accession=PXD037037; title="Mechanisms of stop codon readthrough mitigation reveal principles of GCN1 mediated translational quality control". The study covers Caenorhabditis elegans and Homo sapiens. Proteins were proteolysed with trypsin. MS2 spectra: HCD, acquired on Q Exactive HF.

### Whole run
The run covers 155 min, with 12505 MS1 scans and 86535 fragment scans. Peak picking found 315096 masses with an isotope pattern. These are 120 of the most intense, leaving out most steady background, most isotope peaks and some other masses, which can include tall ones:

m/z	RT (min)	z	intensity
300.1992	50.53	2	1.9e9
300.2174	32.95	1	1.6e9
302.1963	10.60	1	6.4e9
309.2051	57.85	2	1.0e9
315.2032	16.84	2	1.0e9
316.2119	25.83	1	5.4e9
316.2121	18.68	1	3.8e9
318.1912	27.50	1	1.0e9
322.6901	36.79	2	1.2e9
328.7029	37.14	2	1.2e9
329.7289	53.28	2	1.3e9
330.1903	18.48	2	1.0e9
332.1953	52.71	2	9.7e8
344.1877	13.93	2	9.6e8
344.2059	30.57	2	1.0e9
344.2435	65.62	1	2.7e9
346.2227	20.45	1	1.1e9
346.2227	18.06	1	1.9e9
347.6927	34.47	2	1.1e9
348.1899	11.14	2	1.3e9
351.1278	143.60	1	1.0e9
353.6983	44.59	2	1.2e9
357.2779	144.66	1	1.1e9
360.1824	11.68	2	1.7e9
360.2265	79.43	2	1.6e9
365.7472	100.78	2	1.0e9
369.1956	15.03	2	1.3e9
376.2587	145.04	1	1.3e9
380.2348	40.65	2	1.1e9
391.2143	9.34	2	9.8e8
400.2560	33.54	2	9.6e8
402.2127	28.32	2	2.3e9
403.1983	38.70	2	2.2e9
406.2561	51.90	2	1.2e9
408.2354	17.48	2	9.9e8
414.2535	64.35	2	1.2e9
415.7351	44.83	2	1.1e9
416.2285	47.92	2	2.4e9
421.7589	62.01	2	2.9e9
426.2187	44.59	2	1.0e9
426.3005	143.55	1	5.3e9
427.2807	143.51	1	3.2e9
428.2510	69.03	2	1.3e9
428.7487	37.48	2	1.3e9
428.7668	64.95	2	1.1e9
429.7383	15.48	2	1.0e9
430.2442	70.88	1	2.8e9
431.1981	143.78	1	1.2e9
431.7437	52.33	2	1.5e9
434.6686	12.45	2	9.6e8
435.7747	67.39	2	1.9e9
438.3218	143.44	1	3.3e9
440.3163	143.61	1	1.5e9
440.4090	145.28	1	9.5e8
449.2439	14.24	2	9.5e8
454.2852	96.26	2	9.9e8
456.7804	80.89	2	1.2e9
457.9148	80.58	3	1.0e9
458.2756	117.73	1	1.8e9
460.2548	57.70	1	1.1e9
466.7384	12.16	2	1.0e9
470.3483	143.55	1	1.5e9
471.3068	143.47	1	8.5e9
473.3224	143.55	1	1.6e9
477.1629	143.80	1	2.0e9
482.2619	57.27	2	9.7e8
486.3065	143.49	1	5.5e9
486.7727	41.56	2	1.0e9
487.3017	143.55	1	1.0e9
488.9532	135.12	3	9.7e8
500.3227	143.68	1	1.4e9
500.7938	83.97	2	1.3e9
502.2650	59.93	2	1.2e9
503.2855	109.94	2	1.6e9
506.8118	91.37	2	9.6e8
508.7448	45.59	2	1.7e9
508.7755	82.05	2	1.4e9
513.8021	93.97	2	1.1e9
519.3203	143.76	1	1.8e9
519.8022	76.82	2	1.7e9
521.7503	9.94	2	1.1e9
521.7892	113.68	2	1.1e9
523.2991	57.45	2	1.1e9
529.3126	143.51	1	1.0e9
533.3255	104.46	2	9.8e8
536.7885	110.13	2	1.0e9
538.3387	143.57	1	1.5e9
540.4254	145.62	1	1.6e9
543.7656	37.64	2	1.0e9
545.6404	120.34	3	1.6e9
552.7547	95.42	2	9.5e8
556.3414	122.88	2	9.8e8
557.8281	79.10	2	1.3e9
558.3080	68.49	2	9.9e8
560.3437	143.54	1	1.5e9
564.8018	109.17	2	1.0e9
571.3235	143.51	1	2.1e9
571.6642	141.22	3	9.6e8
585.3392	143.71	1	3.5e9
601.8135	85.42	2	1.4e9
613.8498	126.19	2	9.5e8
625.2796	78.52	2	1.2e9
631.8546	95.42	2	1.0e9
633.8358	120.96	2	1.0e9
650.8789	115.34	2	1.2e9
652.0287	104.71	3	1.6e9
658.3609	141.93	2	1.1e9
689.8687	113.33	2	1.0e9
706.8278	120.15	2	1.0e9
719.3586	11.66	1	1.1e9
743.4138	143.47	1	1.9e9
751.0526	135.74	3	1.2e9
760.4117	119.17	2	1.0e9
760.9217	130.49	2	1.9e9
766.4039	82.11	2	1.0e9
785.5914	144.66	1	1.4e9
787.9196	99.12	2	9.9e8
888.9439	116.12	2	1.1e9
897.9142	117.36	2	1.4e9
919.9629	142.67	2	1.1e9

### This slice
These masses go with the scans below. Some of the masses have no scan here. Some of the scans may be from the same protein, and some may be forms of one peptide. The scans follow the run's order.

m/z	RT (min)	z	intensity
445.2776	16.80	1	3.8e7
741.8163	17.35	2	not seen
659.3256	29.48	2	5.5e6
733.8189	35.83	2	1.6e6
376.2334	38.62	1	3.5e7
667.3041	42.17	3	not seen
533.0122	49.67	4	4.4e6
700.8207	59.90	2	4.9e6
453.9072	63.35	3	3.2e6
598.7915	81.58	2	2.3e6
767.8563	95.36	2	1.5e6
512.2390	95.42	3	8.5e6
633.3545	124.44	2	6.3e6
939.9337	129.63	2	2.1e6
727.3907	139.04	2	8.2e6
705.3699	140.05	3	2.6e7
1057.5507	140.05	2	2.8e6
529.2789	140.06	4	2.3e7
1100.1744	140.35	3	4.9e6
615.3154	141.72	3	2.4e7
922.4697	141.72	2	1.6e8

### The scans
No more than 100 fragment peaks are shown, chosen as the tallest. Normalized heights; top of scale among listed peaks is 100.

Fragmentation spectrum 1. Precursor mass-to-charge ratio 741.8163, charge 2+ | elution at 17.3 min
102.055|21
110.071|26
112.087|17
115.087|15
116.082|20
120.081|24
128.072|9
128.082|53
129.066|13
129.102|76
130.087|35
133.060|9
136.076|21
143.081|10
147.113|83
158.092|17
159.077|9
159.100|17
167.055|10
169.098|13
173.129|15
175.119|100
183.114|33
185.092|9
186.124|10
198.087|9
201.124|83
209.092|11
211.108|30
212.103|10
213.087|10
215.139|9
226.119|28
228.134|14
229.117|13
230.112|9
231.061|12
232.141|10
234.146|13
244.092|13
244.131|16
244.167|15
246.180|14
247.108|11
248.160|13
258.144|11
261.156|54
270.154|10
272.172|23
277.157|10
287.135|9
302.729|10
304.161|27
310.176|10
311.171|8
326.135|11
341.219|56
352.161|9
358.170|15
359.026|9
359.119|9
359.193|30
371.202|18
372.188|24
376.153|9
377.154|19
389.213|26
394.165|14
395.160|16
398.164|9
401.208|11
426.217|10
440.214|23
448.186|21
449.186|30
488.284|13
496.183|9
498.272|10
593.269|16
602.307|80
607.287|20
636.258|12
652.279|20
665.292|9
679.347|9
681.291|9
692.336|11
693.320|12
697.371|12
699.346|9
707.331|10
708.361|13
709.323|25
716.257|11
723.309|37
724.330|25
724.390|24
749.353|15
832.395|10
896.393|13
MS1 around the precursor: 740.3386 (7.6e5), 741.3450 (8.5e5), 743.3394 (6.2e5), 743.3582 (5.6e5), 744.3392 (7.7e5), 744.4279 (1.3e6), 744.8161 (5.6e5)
ID: EVDDQM(+15.99)M(+15.99)NVQNK
Est. probability: 99%
Peak annotations: y1+ 147.113; y2+ 261.156; y3+ 389.213; y4+ 488.284; y6+ 749.353; y7+ 896.393; b2+ 229.117; y1-H2O+ 129.102; y1-NH3+ 130.087; y2-NH3+ 244.131; y3-H2O+ 371.202; y3-NH3+ 372.188; y7-CH4SO+ 832.395; b2-H2O+ 211.108; b3-H2O+ 326.135; b6-H2O+ 716.257; a1+ 102.055; a2+ 201.124; internal DDQ 359.119

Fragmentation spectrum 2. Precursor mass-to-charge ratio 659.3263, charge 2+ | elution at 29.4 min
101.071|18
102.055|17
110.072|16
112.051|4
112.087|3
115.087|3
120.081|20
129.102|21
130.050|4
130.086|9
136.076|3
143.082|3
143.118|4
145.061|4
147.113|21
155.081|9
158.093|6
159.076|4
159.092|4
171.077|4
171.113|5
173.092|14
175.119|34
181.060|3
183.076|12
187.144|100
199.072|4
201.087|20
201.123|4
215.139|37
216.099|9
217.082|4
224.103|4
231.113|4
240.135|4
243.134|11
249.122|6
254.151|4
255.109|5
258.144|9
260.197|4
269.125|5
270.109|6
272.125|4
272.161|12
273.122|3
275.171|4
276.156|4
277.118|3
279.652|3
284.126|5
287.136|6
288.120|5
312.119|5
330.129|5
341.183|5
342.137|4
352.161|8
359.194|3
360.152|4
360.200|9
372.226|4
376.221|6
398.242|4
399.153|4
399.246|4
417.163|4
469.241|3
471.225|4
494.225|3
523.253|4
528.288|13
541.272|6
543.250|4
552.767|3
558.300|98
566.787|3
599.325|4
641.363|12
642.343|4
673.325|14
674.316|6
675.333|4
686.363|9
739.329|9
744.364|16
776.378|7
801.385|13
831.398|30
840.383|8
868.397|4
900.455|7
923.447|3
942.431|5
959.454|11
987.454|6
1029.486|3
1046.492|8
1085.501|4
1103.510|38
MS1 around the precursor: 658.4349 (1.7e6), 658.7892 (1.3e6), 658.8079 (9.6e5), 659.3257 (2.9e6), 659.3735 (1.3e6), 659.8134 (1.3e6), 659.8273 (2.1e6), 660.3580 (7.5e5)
ID: TLGSQSADPTGQR
Est. probability: 99%
Peak annotations: y1+ 175.119; y3+ 360.200; y5+ 558.300; y6+ 673.325; y7+ 744.364; y8+ 831.398; y9+ 959.454; y10+ 1046.492; y11+ 1103.510; b2+ 215.139; b3+ 272.161; b4+ 359.194; y1-NH3+ 158.093; y5-NH3+ 541.272; y9-NH3+ 942.431; y9-H2O++ 471.225; y11-H2O+ 1085.501; y11-H2O++ 543.250; b3-H2O+ 254.151; b4-H2O+ 341.183; b5-H2O+ 469.241; b9-NH3+ 840.383; a2+ 187.144; internal LG-CO 143.118; internal GS 145.061; internal SA 159.076; internal LG 171.113; internal SQ 216.099; internal LGS-H2O 240.135; internal GSQ-H2O 255.109; internal LGS 258.144; internal QSA-H2O 269.125; internal GSQ 273.122; internal ADP 284.126; internal QSA 287.136; internal GSQS 360.152; Imm-Q 101.071; Imm-R-NH3 112.087
Probably mixed in: ESAEVDSAPAAGGR (2+), giving b2+ 217.082; b3+ 288.120; b4+ 417.163; y6+ 528.288; y7+ 599.325; y8+ 686.363; y9+ 801.385; y10+ 900.455

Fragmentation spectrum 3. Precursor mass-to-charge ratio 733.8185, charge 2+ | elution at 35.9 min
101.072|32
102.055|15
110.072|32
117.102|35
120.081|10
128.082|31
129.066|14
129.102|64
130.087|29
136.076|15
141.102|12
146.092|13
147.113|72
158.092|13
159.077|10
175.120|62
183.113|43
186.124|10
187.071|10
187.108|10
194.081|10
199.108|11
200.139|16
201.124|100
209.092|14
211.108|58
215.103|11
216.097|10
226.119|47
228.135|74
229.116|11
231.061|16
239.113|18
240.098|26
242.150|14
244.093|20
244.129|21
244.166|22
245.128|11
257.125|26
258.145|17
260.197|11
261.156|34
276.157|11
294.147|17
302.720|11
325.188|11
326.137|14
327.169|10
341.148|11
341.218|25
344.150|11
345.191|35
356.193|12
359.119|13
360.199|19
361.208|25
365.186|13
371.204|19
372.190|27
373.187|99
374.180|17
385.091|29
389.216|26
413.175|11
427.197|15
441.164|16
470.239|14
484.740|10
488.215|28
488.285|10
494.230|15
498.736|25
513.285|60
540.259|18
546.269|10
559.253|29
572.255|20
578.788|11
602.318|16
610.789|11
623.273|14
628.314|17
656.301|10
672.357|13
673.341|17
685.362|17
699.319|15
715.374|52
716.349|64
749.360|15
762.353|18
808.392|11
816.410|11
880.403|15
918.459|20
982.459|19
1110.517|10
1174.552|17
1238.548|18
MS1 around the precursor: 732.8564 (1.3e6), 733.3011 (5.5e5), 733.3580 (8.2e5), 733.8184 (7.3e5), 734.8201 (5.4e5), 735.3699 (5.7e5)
Relative to scan 1, this peptide measures about 16.00 Da lighter. Shared peaks include that scan's b2+, y1+, y2+, y3+, y4+ and y6+. Moved by the same mass: that scan's y7+ to 880.403.
ID: EVDDQMM(+15.99)NVQNK
Est. probability: 95%
Could also be: EVDDQM(+15.99)MNVQNK (prob. 5%)
The doubt is over which residue is modified.
Peak annotations for the first candidate: y1+ 147.113; y2+ 261.156; y3+ 389.216; y4+ 488.285; y5+ 602.318; y6+ 749.360; y7+ 880.403; b2+ 229.116; b3+ 344.150; y1-H2O+ 129.102; y1-NH3+ 130.087; y2-NH3+ 244.129; y3-H2O+ 371.204; y3-NH3+ 372.190; y6-CH4SO+ 685.362; y7-CH4SO+ 816.410; b2-H2O+ 211.108; b3-H2O+ 326.137; b4-H2O+ 441.164; a1+ 102.055; a2+ 201.124; internal DDQ 359.119; Imm-Q 101.072

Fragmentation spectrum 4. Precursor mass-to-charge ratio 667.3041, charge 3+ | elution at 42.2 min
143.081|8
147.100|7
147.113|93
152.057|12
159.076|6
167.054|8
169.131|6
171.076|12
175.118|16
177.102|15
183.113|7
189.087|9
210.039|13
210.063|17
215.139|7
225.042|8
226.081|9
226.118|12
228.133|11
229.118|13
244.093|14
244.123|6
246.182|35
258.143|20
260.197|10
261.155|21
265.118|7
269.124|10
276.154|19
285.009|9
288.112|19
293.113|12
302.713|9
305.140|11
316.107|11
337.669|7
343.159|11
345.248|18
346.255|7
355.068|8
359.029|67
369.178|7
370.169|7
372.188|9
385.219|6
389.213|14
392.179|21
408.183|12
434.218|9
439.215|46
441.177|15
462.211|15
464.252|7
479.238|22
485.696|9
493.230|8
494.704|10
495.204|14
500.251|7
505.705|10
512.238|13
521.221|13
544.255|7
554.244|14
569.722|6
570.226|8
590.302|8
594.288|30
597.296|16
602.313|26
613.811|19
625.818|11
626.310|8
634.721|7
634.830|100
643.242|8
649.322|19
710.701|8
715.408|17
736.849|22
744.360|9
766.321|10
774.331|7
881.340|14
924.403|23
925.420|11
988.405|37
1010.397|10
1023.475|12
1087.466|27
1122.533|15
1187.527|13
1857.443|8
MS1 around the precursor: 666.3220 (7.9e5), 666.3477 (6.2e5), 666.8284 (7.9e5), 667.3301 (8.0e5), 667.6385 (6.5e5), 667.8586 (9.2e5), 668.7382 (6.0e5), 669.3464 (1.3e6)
ID: MSM(+31.99)REVDEQM(+15.99)LNVQNK
Est. probability: 50%
Could also be: M(+31.99)SMREVDEQM(+15.99)LNVQNK (prob. 35%)
The doubt is over which residue is modified.
Peak annotations for the first candidate: y1+ 147.113; y2+ 261.155; y3+ 389.213; y6+ 715.408; b6+ 766.321; b7+ 881.340; b7++ 441.177; b8+ 1010.397; b8++ 505.705; b9++ 569.722; b10++ 643.242; y3-NH3+ 372.188; b10-NH3++ 634.721; b9++ isotope 570.226

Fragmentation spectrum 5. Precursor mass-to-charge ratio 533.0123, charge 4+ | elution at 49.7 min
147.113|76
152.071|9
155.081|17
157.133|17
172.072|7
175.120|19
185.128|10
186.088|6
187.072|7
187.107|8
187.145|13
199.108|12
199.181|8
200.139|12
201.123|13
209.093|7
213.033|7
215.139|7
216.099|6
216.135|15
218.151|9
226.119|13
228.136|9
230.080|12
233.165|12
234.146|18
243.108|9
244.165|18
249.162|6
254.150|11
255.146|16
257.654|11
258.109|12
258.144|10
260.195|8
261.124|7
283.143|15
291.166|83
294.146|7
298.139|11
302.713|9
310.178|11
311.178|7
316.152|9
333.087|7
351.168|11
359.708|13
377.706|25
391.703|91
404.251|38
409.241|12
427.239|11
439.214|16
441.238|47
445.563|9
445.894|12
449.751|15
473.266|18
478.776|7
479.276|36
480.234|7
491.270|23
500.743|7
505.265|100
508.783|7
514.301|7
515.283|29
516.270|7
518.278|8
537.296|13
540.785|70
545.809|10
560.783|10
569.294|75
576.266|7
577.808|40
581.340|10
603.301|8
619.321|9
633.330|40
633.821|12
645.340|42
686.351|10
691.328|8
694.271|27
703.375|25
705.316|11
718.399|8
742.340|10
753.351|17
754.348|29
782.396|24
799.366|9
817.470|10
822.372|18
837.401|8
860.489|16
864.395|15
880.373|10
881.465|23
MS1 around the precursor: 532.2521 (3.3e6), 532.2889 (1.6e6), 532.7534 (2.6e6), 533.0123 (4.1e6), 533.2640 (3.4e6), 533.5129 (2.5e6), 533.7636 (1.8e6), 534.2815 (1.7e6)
ID: M(+15.99)REIVHVQAGQ(+0.98)C(+57.02)GNQIGSK
Est. probability: 55%
Could also be: M(+15.99)REIVHVQAGQC(+57.02)GN(+0.98)QIGSK (prob. 40%)
The doubt is over which residue is modified.
Peak annotations for the first candidate: y1+ 147.113; y2+ 234.146; y3+ 291.166; y4+ 404.251; y7+ 703.375; b5+ 645.340; b6+ 782.396; b6++ 391.703; b7+ 881.465; b7++ 441.238; b8++ 505.265; b9++ 540.785; b10++ 569.294; b11++ 633.821; b13++ 742.340; b14++ 799.366; y2-H2O+ 216.135; y5-H2O+ 514.301; y5-NH3+ 515.283; y5-H2O++ 257.654; y5-NH3++ 258.144; y7-NH3+ 686.351; b5-CH4SO+ 581.340; b6-CH4SO+ 718.399; b7-CH4SO+ 817.470; b10-NH3++ 560.783; b12-NH3++ 705.316; internal GN 172.072; internal GQ(+0.98) 187.072; internal VQ-CO 200.139; internal VQ 228.136; internal NQ 243.108; internal AGQ(+0.98) 258.109

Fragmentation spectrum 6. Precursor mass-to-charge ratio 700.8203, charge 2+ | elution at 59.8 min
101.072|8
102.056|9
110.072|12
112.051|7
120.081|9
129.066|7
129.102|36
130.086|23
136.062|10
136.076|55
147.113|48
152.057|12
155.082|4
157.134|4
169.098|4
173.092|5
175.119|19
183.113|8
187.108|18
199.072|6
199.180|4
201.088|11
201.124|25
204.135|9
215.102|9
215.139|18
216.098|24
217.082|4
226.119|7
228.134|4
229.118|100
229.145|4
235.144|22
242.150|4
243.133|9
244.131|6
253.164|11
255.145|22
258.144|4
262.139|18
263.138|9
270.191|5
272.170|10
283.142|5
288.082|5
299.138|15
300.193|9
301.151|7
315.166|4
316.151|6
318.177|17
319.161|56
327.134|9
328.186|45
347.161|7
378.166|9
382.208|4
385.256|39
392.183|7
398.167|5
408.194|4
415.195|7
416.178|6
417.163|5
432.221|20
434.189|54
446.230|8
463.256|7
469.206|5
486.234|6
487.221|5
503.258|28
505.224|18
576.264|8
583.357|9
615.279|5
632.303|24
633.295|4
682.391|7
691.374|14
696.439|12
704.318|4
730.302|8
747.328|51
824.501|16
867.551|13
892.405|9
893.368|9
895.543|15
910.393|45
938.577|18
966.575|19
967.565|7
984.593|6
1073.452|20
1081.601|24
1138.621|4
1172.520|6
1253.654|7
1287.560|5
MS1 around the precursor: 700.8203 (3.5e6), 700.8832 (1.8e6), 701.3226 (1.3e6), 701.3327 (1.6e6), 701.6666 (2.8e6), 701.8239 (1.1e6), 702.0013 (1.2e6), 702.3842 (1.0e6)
ID: IDVYYN(+0.98)EANNGK
Est. probability: 95%
Peak annotations: y1+ 147.113; y2+ 204.135; y3+ 318.177; y4+ 432.221; y5+ 503.258; y6+ 632.303; y7+ 747.328; y8+ 910.393; y9+ 1073.452; y10+ 1172.520; y11+ 1287.560; b2+ 229.118; b3+ 328.186; y1-H2O+ 129.102; y1-NH3+ 130.086; y2-NH3+ 187.108; y3-NH3+ 301.151; y4-NH3+ 415.195; y5-NH3+ 486.234; y6-NH3+ 615.279; y7-NH3+ 730.302; y8-NH3+ 893.368; a2+ 201.124; a3+ 300.193; internal EA-CO 173.092; internal EA 201.088; internal DV 215.102; internal VY-CO 235.144; internal VY 263.138; internal YY-CO 299.138; internal YY 327.134; internal DVY 378.166; Imm-E 102.056; Imm-Y 136.076

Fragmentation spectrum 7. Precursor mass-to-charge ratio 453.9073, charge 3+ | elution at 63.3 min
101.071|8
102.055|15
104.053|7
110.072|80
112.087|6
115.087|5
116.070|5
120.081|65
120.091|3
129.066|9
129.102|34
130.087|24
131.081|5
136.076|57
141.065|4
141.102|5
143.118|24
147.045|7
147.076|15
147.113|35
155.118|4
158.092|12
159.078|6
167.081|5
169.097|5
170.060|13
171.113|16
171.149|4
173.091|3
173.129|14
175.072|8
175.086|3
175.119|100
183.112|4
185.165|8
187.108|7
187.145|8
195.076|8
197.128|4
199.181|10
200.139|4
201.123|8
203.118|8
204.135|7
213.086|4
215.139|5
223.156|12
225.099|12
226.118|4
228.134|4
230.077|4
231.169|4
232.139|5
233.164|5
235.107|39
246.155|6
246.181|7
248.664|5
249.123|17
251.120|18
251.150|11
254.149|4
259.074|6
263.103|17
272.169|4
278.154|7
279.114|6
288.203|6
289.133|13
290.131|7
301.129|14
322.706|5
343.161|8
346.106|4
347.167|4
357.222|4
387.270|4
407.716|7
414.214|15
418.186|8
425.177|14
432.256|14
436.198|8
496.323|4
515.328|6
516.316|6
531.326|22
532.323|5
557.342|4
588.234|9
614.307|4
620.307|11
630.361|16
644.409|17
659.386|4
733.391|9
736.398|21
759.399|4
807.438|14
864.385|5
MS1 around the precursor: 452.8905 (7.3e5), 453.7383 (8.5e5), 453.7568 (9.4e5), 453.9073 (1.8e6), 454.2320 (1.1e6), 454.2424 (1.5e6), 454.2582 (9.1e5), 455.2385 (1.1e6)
ID: HSAEYLYHIVK
Est. probability: 99%
Peak annotations: y1+ 147.113; y2+ 246.181; y4+ 496.323; y4++ 248.664; y5+ 659.386; b2+ 225.099; b4+ 425.177; b5+ 588.234; b7+ 864.385; y1-H2O+ 129.102; y1-NH3+ 130.087; internal LYH 414.214; Imm-E 102.055; Imm-H 110.072; Imm-Y 136.076

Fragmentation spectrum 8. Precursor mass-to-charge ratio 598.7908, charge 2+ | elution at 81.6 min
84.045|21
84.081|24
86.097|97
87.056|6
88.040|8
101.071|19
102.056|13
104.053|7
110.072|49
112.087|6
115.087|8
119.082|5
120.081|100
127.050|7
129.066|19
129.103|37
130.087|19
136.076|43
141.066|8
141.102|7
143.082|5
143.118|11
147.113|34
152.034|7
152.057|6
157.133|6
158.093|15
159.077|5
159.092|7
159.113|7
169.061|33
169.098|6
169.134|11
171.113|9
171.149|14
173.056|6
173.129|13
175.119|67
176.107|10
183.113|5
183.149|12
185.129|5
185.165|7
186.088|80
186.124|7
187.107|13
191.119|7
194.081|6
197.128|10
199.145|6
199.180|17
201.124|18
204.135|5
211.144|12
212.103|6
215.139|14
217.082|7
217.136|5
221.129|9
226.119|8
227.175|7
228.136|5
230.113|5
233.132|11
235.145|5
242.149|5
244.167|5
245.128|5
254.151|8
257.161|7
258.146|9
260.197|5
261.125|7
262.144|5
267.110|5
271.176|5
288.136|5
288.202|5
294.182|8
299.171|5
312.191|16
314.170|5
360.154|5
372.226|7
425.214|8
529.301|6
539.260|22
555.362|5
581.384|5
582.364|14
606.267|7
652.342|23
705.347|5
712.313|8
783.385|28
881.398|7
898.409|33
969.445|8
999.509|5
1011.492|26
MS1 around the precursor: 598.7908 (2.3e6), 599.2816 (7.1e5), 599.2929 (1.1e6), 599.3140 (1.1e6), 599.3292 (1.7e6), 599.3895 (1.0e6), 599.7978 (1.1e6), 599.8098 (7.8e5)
ID: GQLDMINYSR
Est. probability: 99%
Peak annotations: y1+ 175.119; y3+ 425.214; y4+ 539.260; y5+ 652.342; y6+ 783.385; y7+ 898.409; y8+ 1011.492; b2+ 186.088; b3+ 299.171; y2-NH3+ 245.128; b2-NH3+ 169.061; a2+ 158.093; a3+ 271.176; Imm-Q-NH3 84.045; Imm-L/I 86.097; Imm-N 87.056; Imm-D 88.040; Imm-Q 101.071; Imm-M 104.053; Imm-R-NH3 112.087; Imm-Y 136.076

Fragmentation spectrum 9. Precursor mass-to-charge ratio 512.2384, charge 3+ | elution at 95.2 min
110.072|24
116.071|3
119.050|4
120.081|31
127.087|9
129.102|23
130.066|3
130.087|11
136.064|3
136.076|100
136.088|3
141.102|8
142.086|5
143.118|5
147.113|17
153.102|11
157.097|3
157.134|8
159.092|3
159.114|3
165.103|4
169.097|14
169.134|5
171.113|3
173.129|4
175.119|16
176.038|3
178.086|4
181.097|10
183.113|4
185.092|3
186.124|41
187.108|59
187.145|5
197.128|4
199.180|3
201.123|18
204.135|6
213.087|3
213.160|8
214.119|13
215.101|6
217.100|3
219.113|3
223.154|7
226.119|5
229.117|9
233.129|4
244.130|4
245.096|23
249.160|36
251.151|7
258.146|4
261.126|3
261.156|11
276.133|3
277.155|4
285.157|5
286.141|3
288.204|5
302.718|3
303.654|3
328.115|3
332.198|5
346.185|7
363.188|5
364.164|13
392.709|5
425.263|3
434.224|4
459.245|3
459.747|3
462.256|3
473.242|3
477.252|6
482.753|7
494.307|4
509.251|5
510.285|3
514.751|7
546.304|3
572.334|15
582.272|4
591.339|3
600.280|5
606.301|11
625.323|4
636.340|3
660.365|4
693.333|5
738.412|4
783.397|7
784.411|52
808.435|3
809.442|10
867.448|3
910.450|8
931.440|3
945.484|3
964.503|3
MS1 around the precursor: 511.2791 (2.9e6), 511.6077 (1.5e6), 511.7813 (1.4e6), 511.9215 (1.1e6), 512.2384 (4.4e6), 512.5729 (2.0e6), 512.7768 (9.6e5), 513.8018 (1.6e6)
ID: YLDDPM(+15.99)PDFHLR
Est. probability: 99%
Peak annotations: y1+ 175.119; y2+ 288.204; y3+ 425.263; y4+ 572.334; y6+ 784.411; y6++ 392.709; y7+ 931.440; y8++ 514.751; b2+ 277.155; y7-CH4SO+ 867.448; y8-CH4SO+ 964.503; y8-CH4SO++ 482.753; a2+ 249.160; internal DDP 328.115; Imm-H 110.072; Imm-F 120.081; Imm-Y 136.076

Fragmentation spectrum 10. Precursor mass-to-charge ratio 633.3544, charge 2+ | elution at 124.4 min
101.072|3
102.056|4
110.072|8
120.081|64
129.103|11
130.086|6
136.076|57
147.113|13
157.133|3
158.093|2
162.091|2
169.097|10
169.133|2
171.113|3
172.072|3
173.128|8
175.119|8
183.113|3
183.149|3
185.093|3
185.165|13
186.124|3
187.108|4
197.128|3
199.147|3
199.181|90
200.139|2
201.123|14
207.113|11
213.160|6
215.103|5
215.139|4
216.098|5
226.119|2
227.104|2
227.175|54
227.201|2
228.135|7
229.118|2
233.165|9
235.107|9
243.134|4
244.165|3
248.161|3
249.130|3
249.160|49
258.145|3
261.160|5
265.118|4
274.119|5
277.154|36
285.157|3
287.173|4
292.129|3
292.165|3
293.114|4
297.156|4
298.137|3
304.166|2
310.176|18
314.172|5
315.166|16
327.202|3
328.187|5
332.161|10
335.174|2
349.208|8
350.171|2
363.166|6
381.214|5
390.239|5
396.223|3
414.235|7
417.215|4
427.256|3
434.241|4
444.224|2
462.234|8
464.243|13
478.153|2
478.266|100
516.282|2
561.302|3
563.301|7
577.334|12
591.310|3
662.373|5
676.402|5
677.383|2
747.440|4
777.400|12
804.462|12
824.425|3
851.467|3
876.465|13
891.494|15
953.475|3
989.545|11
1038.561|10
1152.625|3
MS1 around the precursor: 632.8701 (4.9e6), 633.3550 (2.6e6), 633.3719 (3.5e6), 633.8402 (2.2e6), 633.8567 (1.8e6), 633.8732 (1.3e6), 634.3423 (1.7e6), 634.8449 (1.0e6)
ID: LYLVDVVDTTK
Est. probability: 99%
Peak annotations: y1+ 147.113; y2+ 248.161; y3+ 349.208; y5+ 563.301; y6+ 662.373; y7+ 777.400; y8+ 876.465; y9+ 989.545; y10+ 1152.625; b2+ 277.154; b3+ 390.239; y1-H2O+ 129.103; y1-NH3+ 130.086; a2+ 249.160; internal VDV 314.172; internal LVD 328.187; internal LVDV 427.256; Imm-Y 136.076
Probably mixed in: ILFSGAVVPAYK (2+), giving b2+ 227.175; y2+ 310.176; y3+ 381.214; y4+ 478.266; y5+ 577.334; y6+ 676.402; y7+ 747.440; y8+ 804.462; y9+ 891.494; y10+ 1038.561

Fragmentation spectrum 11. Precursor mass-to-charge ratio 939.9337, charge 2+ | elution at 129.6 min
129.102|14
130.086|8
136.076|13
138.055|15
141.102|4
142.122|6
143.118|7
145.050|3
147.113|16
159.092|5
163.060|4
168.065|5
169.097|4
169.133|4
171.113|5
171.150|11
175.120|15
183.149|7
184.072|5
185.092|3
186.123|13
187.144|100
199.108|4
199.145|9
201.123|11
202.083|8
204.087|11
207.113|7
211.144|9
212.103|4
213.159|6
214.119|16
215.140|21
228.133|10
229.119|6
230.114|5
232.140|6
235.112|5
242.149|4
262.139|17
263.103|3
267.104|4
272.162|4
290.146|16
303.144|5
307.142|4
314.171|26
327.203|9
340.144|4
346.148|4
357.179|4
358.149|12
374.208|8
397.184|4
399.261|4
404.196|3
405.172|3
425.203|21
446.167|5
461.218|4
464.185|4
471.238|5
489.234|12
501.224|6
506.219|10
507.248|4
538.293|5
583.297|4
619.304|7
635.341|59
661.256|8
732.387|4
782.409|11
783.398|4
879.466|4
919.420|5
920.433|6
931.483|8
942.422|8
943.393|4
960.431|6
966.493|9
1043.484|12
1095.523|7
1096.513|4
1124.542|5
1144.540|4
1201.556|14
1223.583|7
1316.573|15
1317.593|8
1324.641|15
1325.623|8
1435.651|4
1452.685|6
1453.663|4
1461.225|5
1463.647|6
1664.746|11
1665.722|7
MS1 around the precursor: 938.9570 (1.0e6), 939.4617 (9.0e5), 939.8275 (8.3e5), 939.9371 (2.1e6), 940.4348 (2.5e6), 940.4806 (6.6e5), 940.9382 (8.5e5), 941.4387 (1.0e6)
ID: TIGGSFDGTTC(+57.02)FPLYDK
Est. probability: 99%
Peak annotations: y1+ 147.113; y2+ 262.139; y3+ 425.203; y4+ 538.293; y5+ 635.341; y6+ 782.409; y7+ 942.422; y8+ 1043.484; y9+ 1144.540; y10+ 1201.556; y11+ 1316.573; y12+ 1463.647; y15+ 1664.746; b2+ 215.140; b3+ 272.162; y1-H2O+ 129.102; y1-NH3+ 130.086; b10-H2O+ 919.420; a2+ 187.144; internal GGS-H2O 184.072; internal GGS 202.083; internal IGG 228.133; internal PLY 374.208; internal PLYD 489.234; Imm-Y 136.076

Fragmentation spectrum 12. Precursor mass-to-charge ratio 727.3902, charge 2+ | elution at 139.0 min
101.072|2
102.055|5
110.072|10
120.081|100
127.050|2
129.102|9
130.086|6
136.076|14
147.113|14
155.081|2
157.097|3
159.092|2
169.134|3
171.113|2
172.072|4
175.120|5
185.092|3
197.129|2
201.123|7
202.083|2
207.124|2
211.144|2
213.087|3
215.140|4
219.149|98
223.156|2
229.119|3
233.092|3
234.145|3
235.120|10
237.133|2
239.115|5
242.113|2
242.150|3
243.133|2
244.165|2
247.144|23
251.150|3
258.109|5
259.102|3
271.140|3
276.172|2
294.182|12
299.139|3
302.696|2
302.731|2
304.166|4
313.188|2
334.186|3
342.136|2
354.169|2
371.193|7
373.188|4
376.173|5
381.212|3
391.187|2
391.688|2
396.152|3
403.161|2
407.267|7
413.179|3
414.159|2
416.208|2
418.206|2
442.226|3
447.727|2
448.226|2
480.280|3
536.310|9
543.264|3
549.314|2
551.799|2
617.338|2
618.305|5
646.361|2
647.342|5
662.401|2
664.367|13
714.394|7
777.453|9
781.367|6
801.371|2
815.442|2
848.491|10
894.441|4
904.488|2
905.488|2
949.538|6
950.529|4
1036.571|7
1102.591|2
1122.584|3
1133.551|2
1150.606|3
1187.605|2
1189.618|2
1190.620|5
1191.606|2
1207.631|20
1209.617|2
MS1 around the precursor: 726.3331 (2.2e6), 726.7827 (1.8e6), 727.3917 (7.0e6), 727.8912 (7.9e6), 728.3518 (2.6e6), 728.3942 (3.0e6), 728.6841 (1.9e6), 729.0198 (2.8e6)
ID: FVGNSTAIQELFK
Est. probability: 99%
Peak annotations: y1+ 147.113; y2+ 294.182; y3+ 407.267; y4+ 536.310; y5+ 664.367; y6+ 777.453; y7+ 848.491; y8+ 949.538; y9+ 1036.571; y10+ 1150.606; y11+ 1207.631; b2+ 247.144; b3+ 304.166; b4+ 418.206; y1-H2O+ 129.102; y1-NH3+ 130.086; y5-H2O+ 646.361; y5-NH3+ 647.342; y11-H2O+ 1189.618; y11-NH3+ 1190.620; a2+ 219.149; a3+ 276.172; internal VG 157.097; internal GN 172.072; internal NS 202.083; internal EL-CO 215.140; internal IQ 242.150; internal EL 243.133; internal QE 258.109; internal GNS 259.102; internal VGN 271.140; internal AIQ 313.188; internal IQE 371.193; Imm-Q 101.072; Imm-E 102.055; Imm-F 120.081

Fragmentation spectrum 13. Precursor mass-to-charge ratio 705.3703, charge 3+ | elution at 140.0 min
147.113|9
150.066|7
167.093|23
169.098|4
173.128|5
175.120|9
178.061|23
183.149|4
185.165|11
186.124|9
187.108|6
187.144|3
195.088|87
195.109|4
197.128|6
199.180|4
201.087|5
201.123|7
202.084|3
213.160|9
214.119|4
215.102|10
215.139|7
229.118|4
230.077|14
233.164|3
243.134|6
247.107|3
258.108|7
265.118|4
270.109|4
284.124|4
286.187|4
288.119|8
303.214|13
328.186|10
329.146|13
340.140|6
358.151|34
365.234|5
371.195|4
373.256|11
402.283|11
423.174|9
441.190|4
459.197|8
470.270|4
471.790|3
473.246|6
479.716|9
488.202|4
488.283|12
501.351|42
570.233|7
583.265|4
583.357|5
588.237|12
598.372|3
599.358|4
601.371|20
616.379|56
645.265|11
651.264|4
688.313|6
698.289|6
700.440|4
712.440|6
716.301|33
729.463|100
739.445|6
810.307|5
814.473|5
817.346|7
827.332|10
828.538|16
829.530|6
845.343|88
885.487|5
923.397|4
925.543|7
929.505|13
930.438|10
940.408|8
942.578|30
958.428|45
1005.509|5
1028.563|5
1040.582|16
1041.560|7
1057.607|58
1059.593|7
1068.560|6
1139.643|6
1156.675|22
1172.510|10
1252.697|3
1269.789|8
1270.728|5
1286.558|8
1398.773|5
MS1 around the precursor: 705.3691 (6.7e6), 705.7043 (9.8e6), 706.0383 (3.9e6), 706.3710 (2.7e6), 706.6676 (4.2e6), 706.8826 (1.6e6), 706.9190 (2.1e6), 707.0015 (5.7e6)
ID: GHYTEGAELVDNVLDVVRK
Est. probability: 99%
Peak annotations: y1+ 147.113; y2+ 303.214; y3+ 402.283; y4+ 501.351; y5+ 616.379; y6+ 729.463; y6++ 365.234; y7+ 828.538; y8+ 942.578; y8++ 471.790; y9+ 1057.607; y10+ 1156.675; y12+ 1398.773; b2+ 195.088; b3+ 358.151; b4+ 459.197; b5+ 588.237; b6+ 645.265; b7+ 716.301; b8+ 845.343; b8++ 423.174; b9+ 958.428; b9++ 479.716; b11+ 1172.510; b12+ 1286.558; y2-NH3+ 286.187; y5-H2O+ 598.372; y5-NH3+ 599.358; y6-NH3+ 712.440; y8-NH3+ 925.543; y9-NH3+ 1040.582; y10-NH3+ 1139.643; b3-H2O+ 340.140; b4-H2O+ 441.190; b5-H2O+ 570.233; b7-H2O+ 698.289; b8-H2O+ 827.332; b9-H2O+ 940.408; a2+ 167.093; a8+ 817.346; a9+ 930.438; internal LV-CO 185.165; internal NV-CO 186.124; internal VD-CO 187.108; internal AE 201.087; internal LD-CO 201.123; internal DN-CO 202.084; internal LV 213.160; internal NV 214.119; internal VD 215.102; internal EL-CO 215.139; internal LD 229.118; internal DN 230.077; internal EL 243.134; internal YT-H2O 247.107; internal EGA 258.108; internal YT 265.118; internal TEG-H2O 270.109; internal TEG 288.119; internal LVD 328.186; internal VDN 329.146; internal GAEL 371.195; internal DVVR 470.270

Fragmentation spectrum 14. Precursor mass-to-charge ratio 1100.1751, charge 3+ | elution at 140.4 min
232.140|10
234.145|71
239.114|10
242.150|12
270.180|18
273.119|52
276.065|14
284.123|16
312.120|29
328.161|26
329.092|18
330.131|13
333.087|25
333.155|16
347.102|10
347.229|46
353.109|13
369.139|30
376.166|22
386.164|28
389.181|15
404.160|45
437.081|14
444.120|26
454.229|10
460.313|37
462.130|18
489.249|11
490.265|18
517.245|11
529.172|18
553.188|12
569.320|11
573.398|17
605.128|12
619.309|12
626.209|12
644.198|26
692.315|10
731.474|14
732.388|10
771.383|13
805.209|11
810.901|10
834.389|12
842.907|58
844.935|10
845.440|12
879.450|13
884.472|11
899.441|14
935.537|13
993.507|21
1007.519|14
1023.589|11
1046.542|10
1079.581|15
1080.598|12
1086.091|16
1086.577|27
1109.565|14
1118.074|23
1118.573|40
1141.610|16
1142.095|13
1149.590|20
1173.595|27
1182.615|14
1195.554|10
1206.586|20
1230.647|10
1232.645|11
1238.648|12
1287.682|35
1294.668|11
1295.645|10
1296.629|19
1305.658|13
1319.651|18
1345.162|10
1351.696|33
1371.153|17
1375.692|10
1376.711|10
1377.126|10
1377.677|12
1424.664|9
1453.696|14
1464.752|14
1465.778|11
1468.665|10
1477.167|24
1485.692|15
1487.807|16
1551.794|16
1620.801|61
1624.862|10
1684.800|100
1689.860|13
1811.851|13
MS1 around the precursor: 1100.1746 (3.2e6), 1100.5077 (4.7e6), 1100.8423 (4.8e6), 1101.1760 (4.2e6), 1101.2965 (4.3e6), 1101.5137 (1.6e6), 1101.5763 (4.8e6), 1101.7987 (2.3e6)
ID: EAEGC(+57.02)DC(+57.02)LQGFQ(+0.98)LTHSLGGGTGSGM(+15.99)GTLLISK
Est. probability: 50%
Could also be: EAEGC(+57.02)DC(+57.02)LQ(+0.98)GFQLTHSLGGGTGSGM(+15.99)GTLLISK (prob. 30%); EAEGC(+57.02)DC(+57.02)LQGFQLTHSLGGGTGSGM(+15.99)GTLLISK via the M+1 peak (prob. 5%)
Peak annotations for the first candidate: y2+ 234.145; y3+ 347.229; y4+ 460.313; y5+ 573.398; y7+ 731.474; y9+ 935.537; y11+ 1079.581; y14+ 1294.668; y15+ 1351.696; y16+ 1464.752; y17+ 1551.794; y18++ 844.935; y23++ 1118.573; y24++ 1182.615; b3+ 330.131; y17-CH4SO+ 1487.807; y18-CH4SO+ 1624.862; y21-H2O++ 1007.519; y23-CH4SO++ 1086.577; y23-H2O++ 1109.565; y24-H2O++ 1173.595; y25-NH3++ 1230.647; b3-H2O+ 312.120; b4-H2O+ 369.139; b5-H2O+ 529.172; b6-H2O+ 644.198; internal GGGT 273.119; internal EGC(+57.02)-H2O 329.092; internal GC(+57.02)D 333.087; internal QGF 333.155; internal EGC(+57.02) 347.102; internal EGC(+57.02)D 462.130; y18++ isotope 845.440

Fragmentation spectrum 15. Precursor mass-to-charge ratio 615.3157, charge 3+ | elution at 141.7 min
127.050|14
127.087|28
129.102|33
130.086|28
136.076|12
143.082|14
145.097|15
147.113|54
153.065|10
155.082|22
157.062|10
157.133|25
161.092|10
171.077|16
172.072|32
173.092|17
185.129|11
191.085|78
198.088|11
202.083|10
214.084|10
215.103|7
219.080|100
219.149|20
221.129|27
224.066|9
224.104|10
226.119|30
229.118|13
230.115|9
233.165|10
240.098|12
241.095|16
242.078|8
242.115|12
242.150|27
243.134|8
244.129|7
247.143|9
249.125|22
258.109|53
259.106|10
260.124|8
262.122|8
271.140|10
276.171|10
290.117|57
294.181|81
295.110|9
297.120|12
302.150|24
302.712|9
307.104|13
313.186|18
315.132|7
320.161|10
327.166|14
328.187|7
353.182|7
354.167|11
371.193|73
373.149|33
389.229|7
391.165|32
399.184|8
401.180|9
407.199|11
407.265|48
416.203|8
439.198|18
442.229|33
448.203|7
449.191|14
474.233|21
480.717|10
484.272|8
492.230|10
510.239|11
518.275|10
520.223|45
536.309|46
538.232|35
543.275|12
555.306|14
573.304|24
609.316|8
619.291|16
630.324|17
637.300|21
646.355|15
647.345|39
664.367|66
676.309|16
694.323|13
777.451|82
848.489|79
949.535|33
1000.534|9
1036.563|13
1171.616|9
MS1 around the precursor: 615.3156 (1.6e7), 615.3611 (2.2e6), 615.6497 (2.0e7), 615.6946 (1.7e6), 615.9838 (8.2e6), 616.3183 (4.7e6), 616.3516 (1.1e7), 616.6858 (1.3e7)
Relative to scan 12, this peptide measures about 390.16 Da heavier. The peaks in common include scan 12's y2+, y3+, y4+, y5+, y6+, y7+, y8+ and y9+. Moved by the same mass: scan 12's b2+ to 637.300 (b6+ here), b3+ to 694.323 (b7+ here).
ID: M(+15.99)AATFVGNSTAIQELFK
Est. probability: 99%
Peak annotations: y1+ 147.113; y2+ 294.181; y3+ 407.265; y4+ 536.309; y5+ 664.367; y6+ 777.451; y6++ 389.229; y7+ 848.489; y8+ 949.535; y9+ 1036.563; b2+ 219.080; b3+ 290.117; b4+ 391.165; b5+ 538.232; b6+ 637.300; b7+ 694.323; y1-H2O+ 129.102; y1-NH3+ 130.086; y2-H2O+ 276.171; y5-H2O+ 646.355; y5-NH3+ 647.345; b2-CH4SO+ 155.082; b3-CH4SO+ 226.119; b4-CH4SO+ 327.166; b5-CH4SO+ 474.233; b5-H2O+ 520.223; b6-CH4SO+ 573.304; b6-H2O+ 619.291; b7-CH4SO+ 630.324; b7-H2O+ 676.309; a2+ 191.085; a3+ 262.122; a5+ 510.239; precursor-H2O+++ 609.316; internal AA 143.082; internal AT-CO 145.097; internal AI-CO 157.133; internal GN 172.072; internal AT 173.092; internal AI 185.129; internal NS 202.083; internal FV-CO 219.149; internal TF-CO 221.129; internal QE-CO 230.115; internal QE-H2O 240.098; internal GNS-H2O 241.095; internal STA-H2O 242.115; internal IQ 242.150; internal EL 243.134; internal AAT 244.129; internal FV 247.143; internal TF 249.125; internal QE 258.109; internal GNS 259.106; internal STA 260.124; internal VGN 271.140; internal ATF-H2O 302.150; internal AIQ 313.186; internal ATF 320.161; internal IQE-H2O 353.182; internal IQE 371.193; internal AIQE 442.229

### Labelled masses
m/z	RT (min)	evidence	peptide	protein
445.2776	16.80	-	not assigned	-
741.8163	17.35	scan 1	EVDDQM(+15.99)M(+15.99)NVQNK	a variant or close relative of tbb-2
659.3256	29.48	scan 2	TLGSQSADPTGQR	dpf-2
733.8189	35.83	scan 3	EVDDQMM(+15.99)NVQNK (site uncertain)	a variant or close relative of tbb-2
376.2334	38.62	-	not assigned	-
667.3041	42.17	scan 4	MSM(+31.99)REVDEQM(+15.99)LNVQNK (site uncertain)	tbb-2
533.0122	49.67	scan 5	M(+15.99)REIVHVQAGQ(+0.98)C(+57.02)GNQIGSK (site uncertain)	tbb-2
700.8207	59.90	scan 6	IDVYYN(+0.98)EANNGK	tbb-2
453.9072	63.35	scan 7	HSAEYLYHIVK	dpf-2
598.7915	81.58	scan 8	GQLDMINYSR	abts-1
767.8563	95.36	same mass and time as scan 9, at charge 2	YLDDPM(+15.99)PDFHLR	abts-1
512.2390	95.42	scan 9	YLDDPM(+15.99)PDFHLR	abts-1
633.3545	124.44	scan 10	LYLVDVVDTTK	dpf-2
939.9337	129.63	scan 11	TIGGSFDGTTC(+57.02)FPLYDK	abts-1
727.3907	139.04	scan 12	FVGNSTAIQELFK	tbb-2 (or a close relative)
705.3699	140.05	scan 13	GHYTEGAELVDNVLDVVRK	a variant or close relative of tbb-2
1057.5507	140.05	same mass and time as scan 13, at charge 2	GHYTEGAELVDNVLDVVRK	a variant or close relative of tbb-2
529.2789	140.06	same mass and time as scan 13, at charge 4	GHYTEGAELVDNVLDVVRK	a variant or close relative of tbb-2
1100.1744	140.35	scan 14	EAEGC(+57.02)DC(+57.02)LQGFQ(+0.98)LTHSLGGGTGSGM(+15.99)GTLLISK (modification uncertain)	tbb-2
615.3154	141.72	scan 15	M(+15.99)AATFVGNSTAIQELFK	tbb-2 (or a close relative)
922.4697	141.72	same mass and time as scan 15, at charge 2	M(+15.99)AATFVGNSTAIQELFK	tbb-2 (or a close relative)

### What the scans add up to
- Scans 1, 3, 4, 5, 6, 12, 13, 14 and 15: 8 peptides of Tubulin beta-2 chain (tbb-2, P52275) or of its close relatives.
- Scans 2, 7 and 10: 3 peptides of Dipeptidyl peptidase family member 2 (dpf-2, Q18253). These scans cover residues 170-180, 516-528 and 542-552 of its 829 residues.
- Scans 8, 9 and 11: 3 peptides of Anion exchange protein (abts-1, B3WFV9). These scans cover residues 664-673, 727-743 and 1053-1064 of its 1215 residues.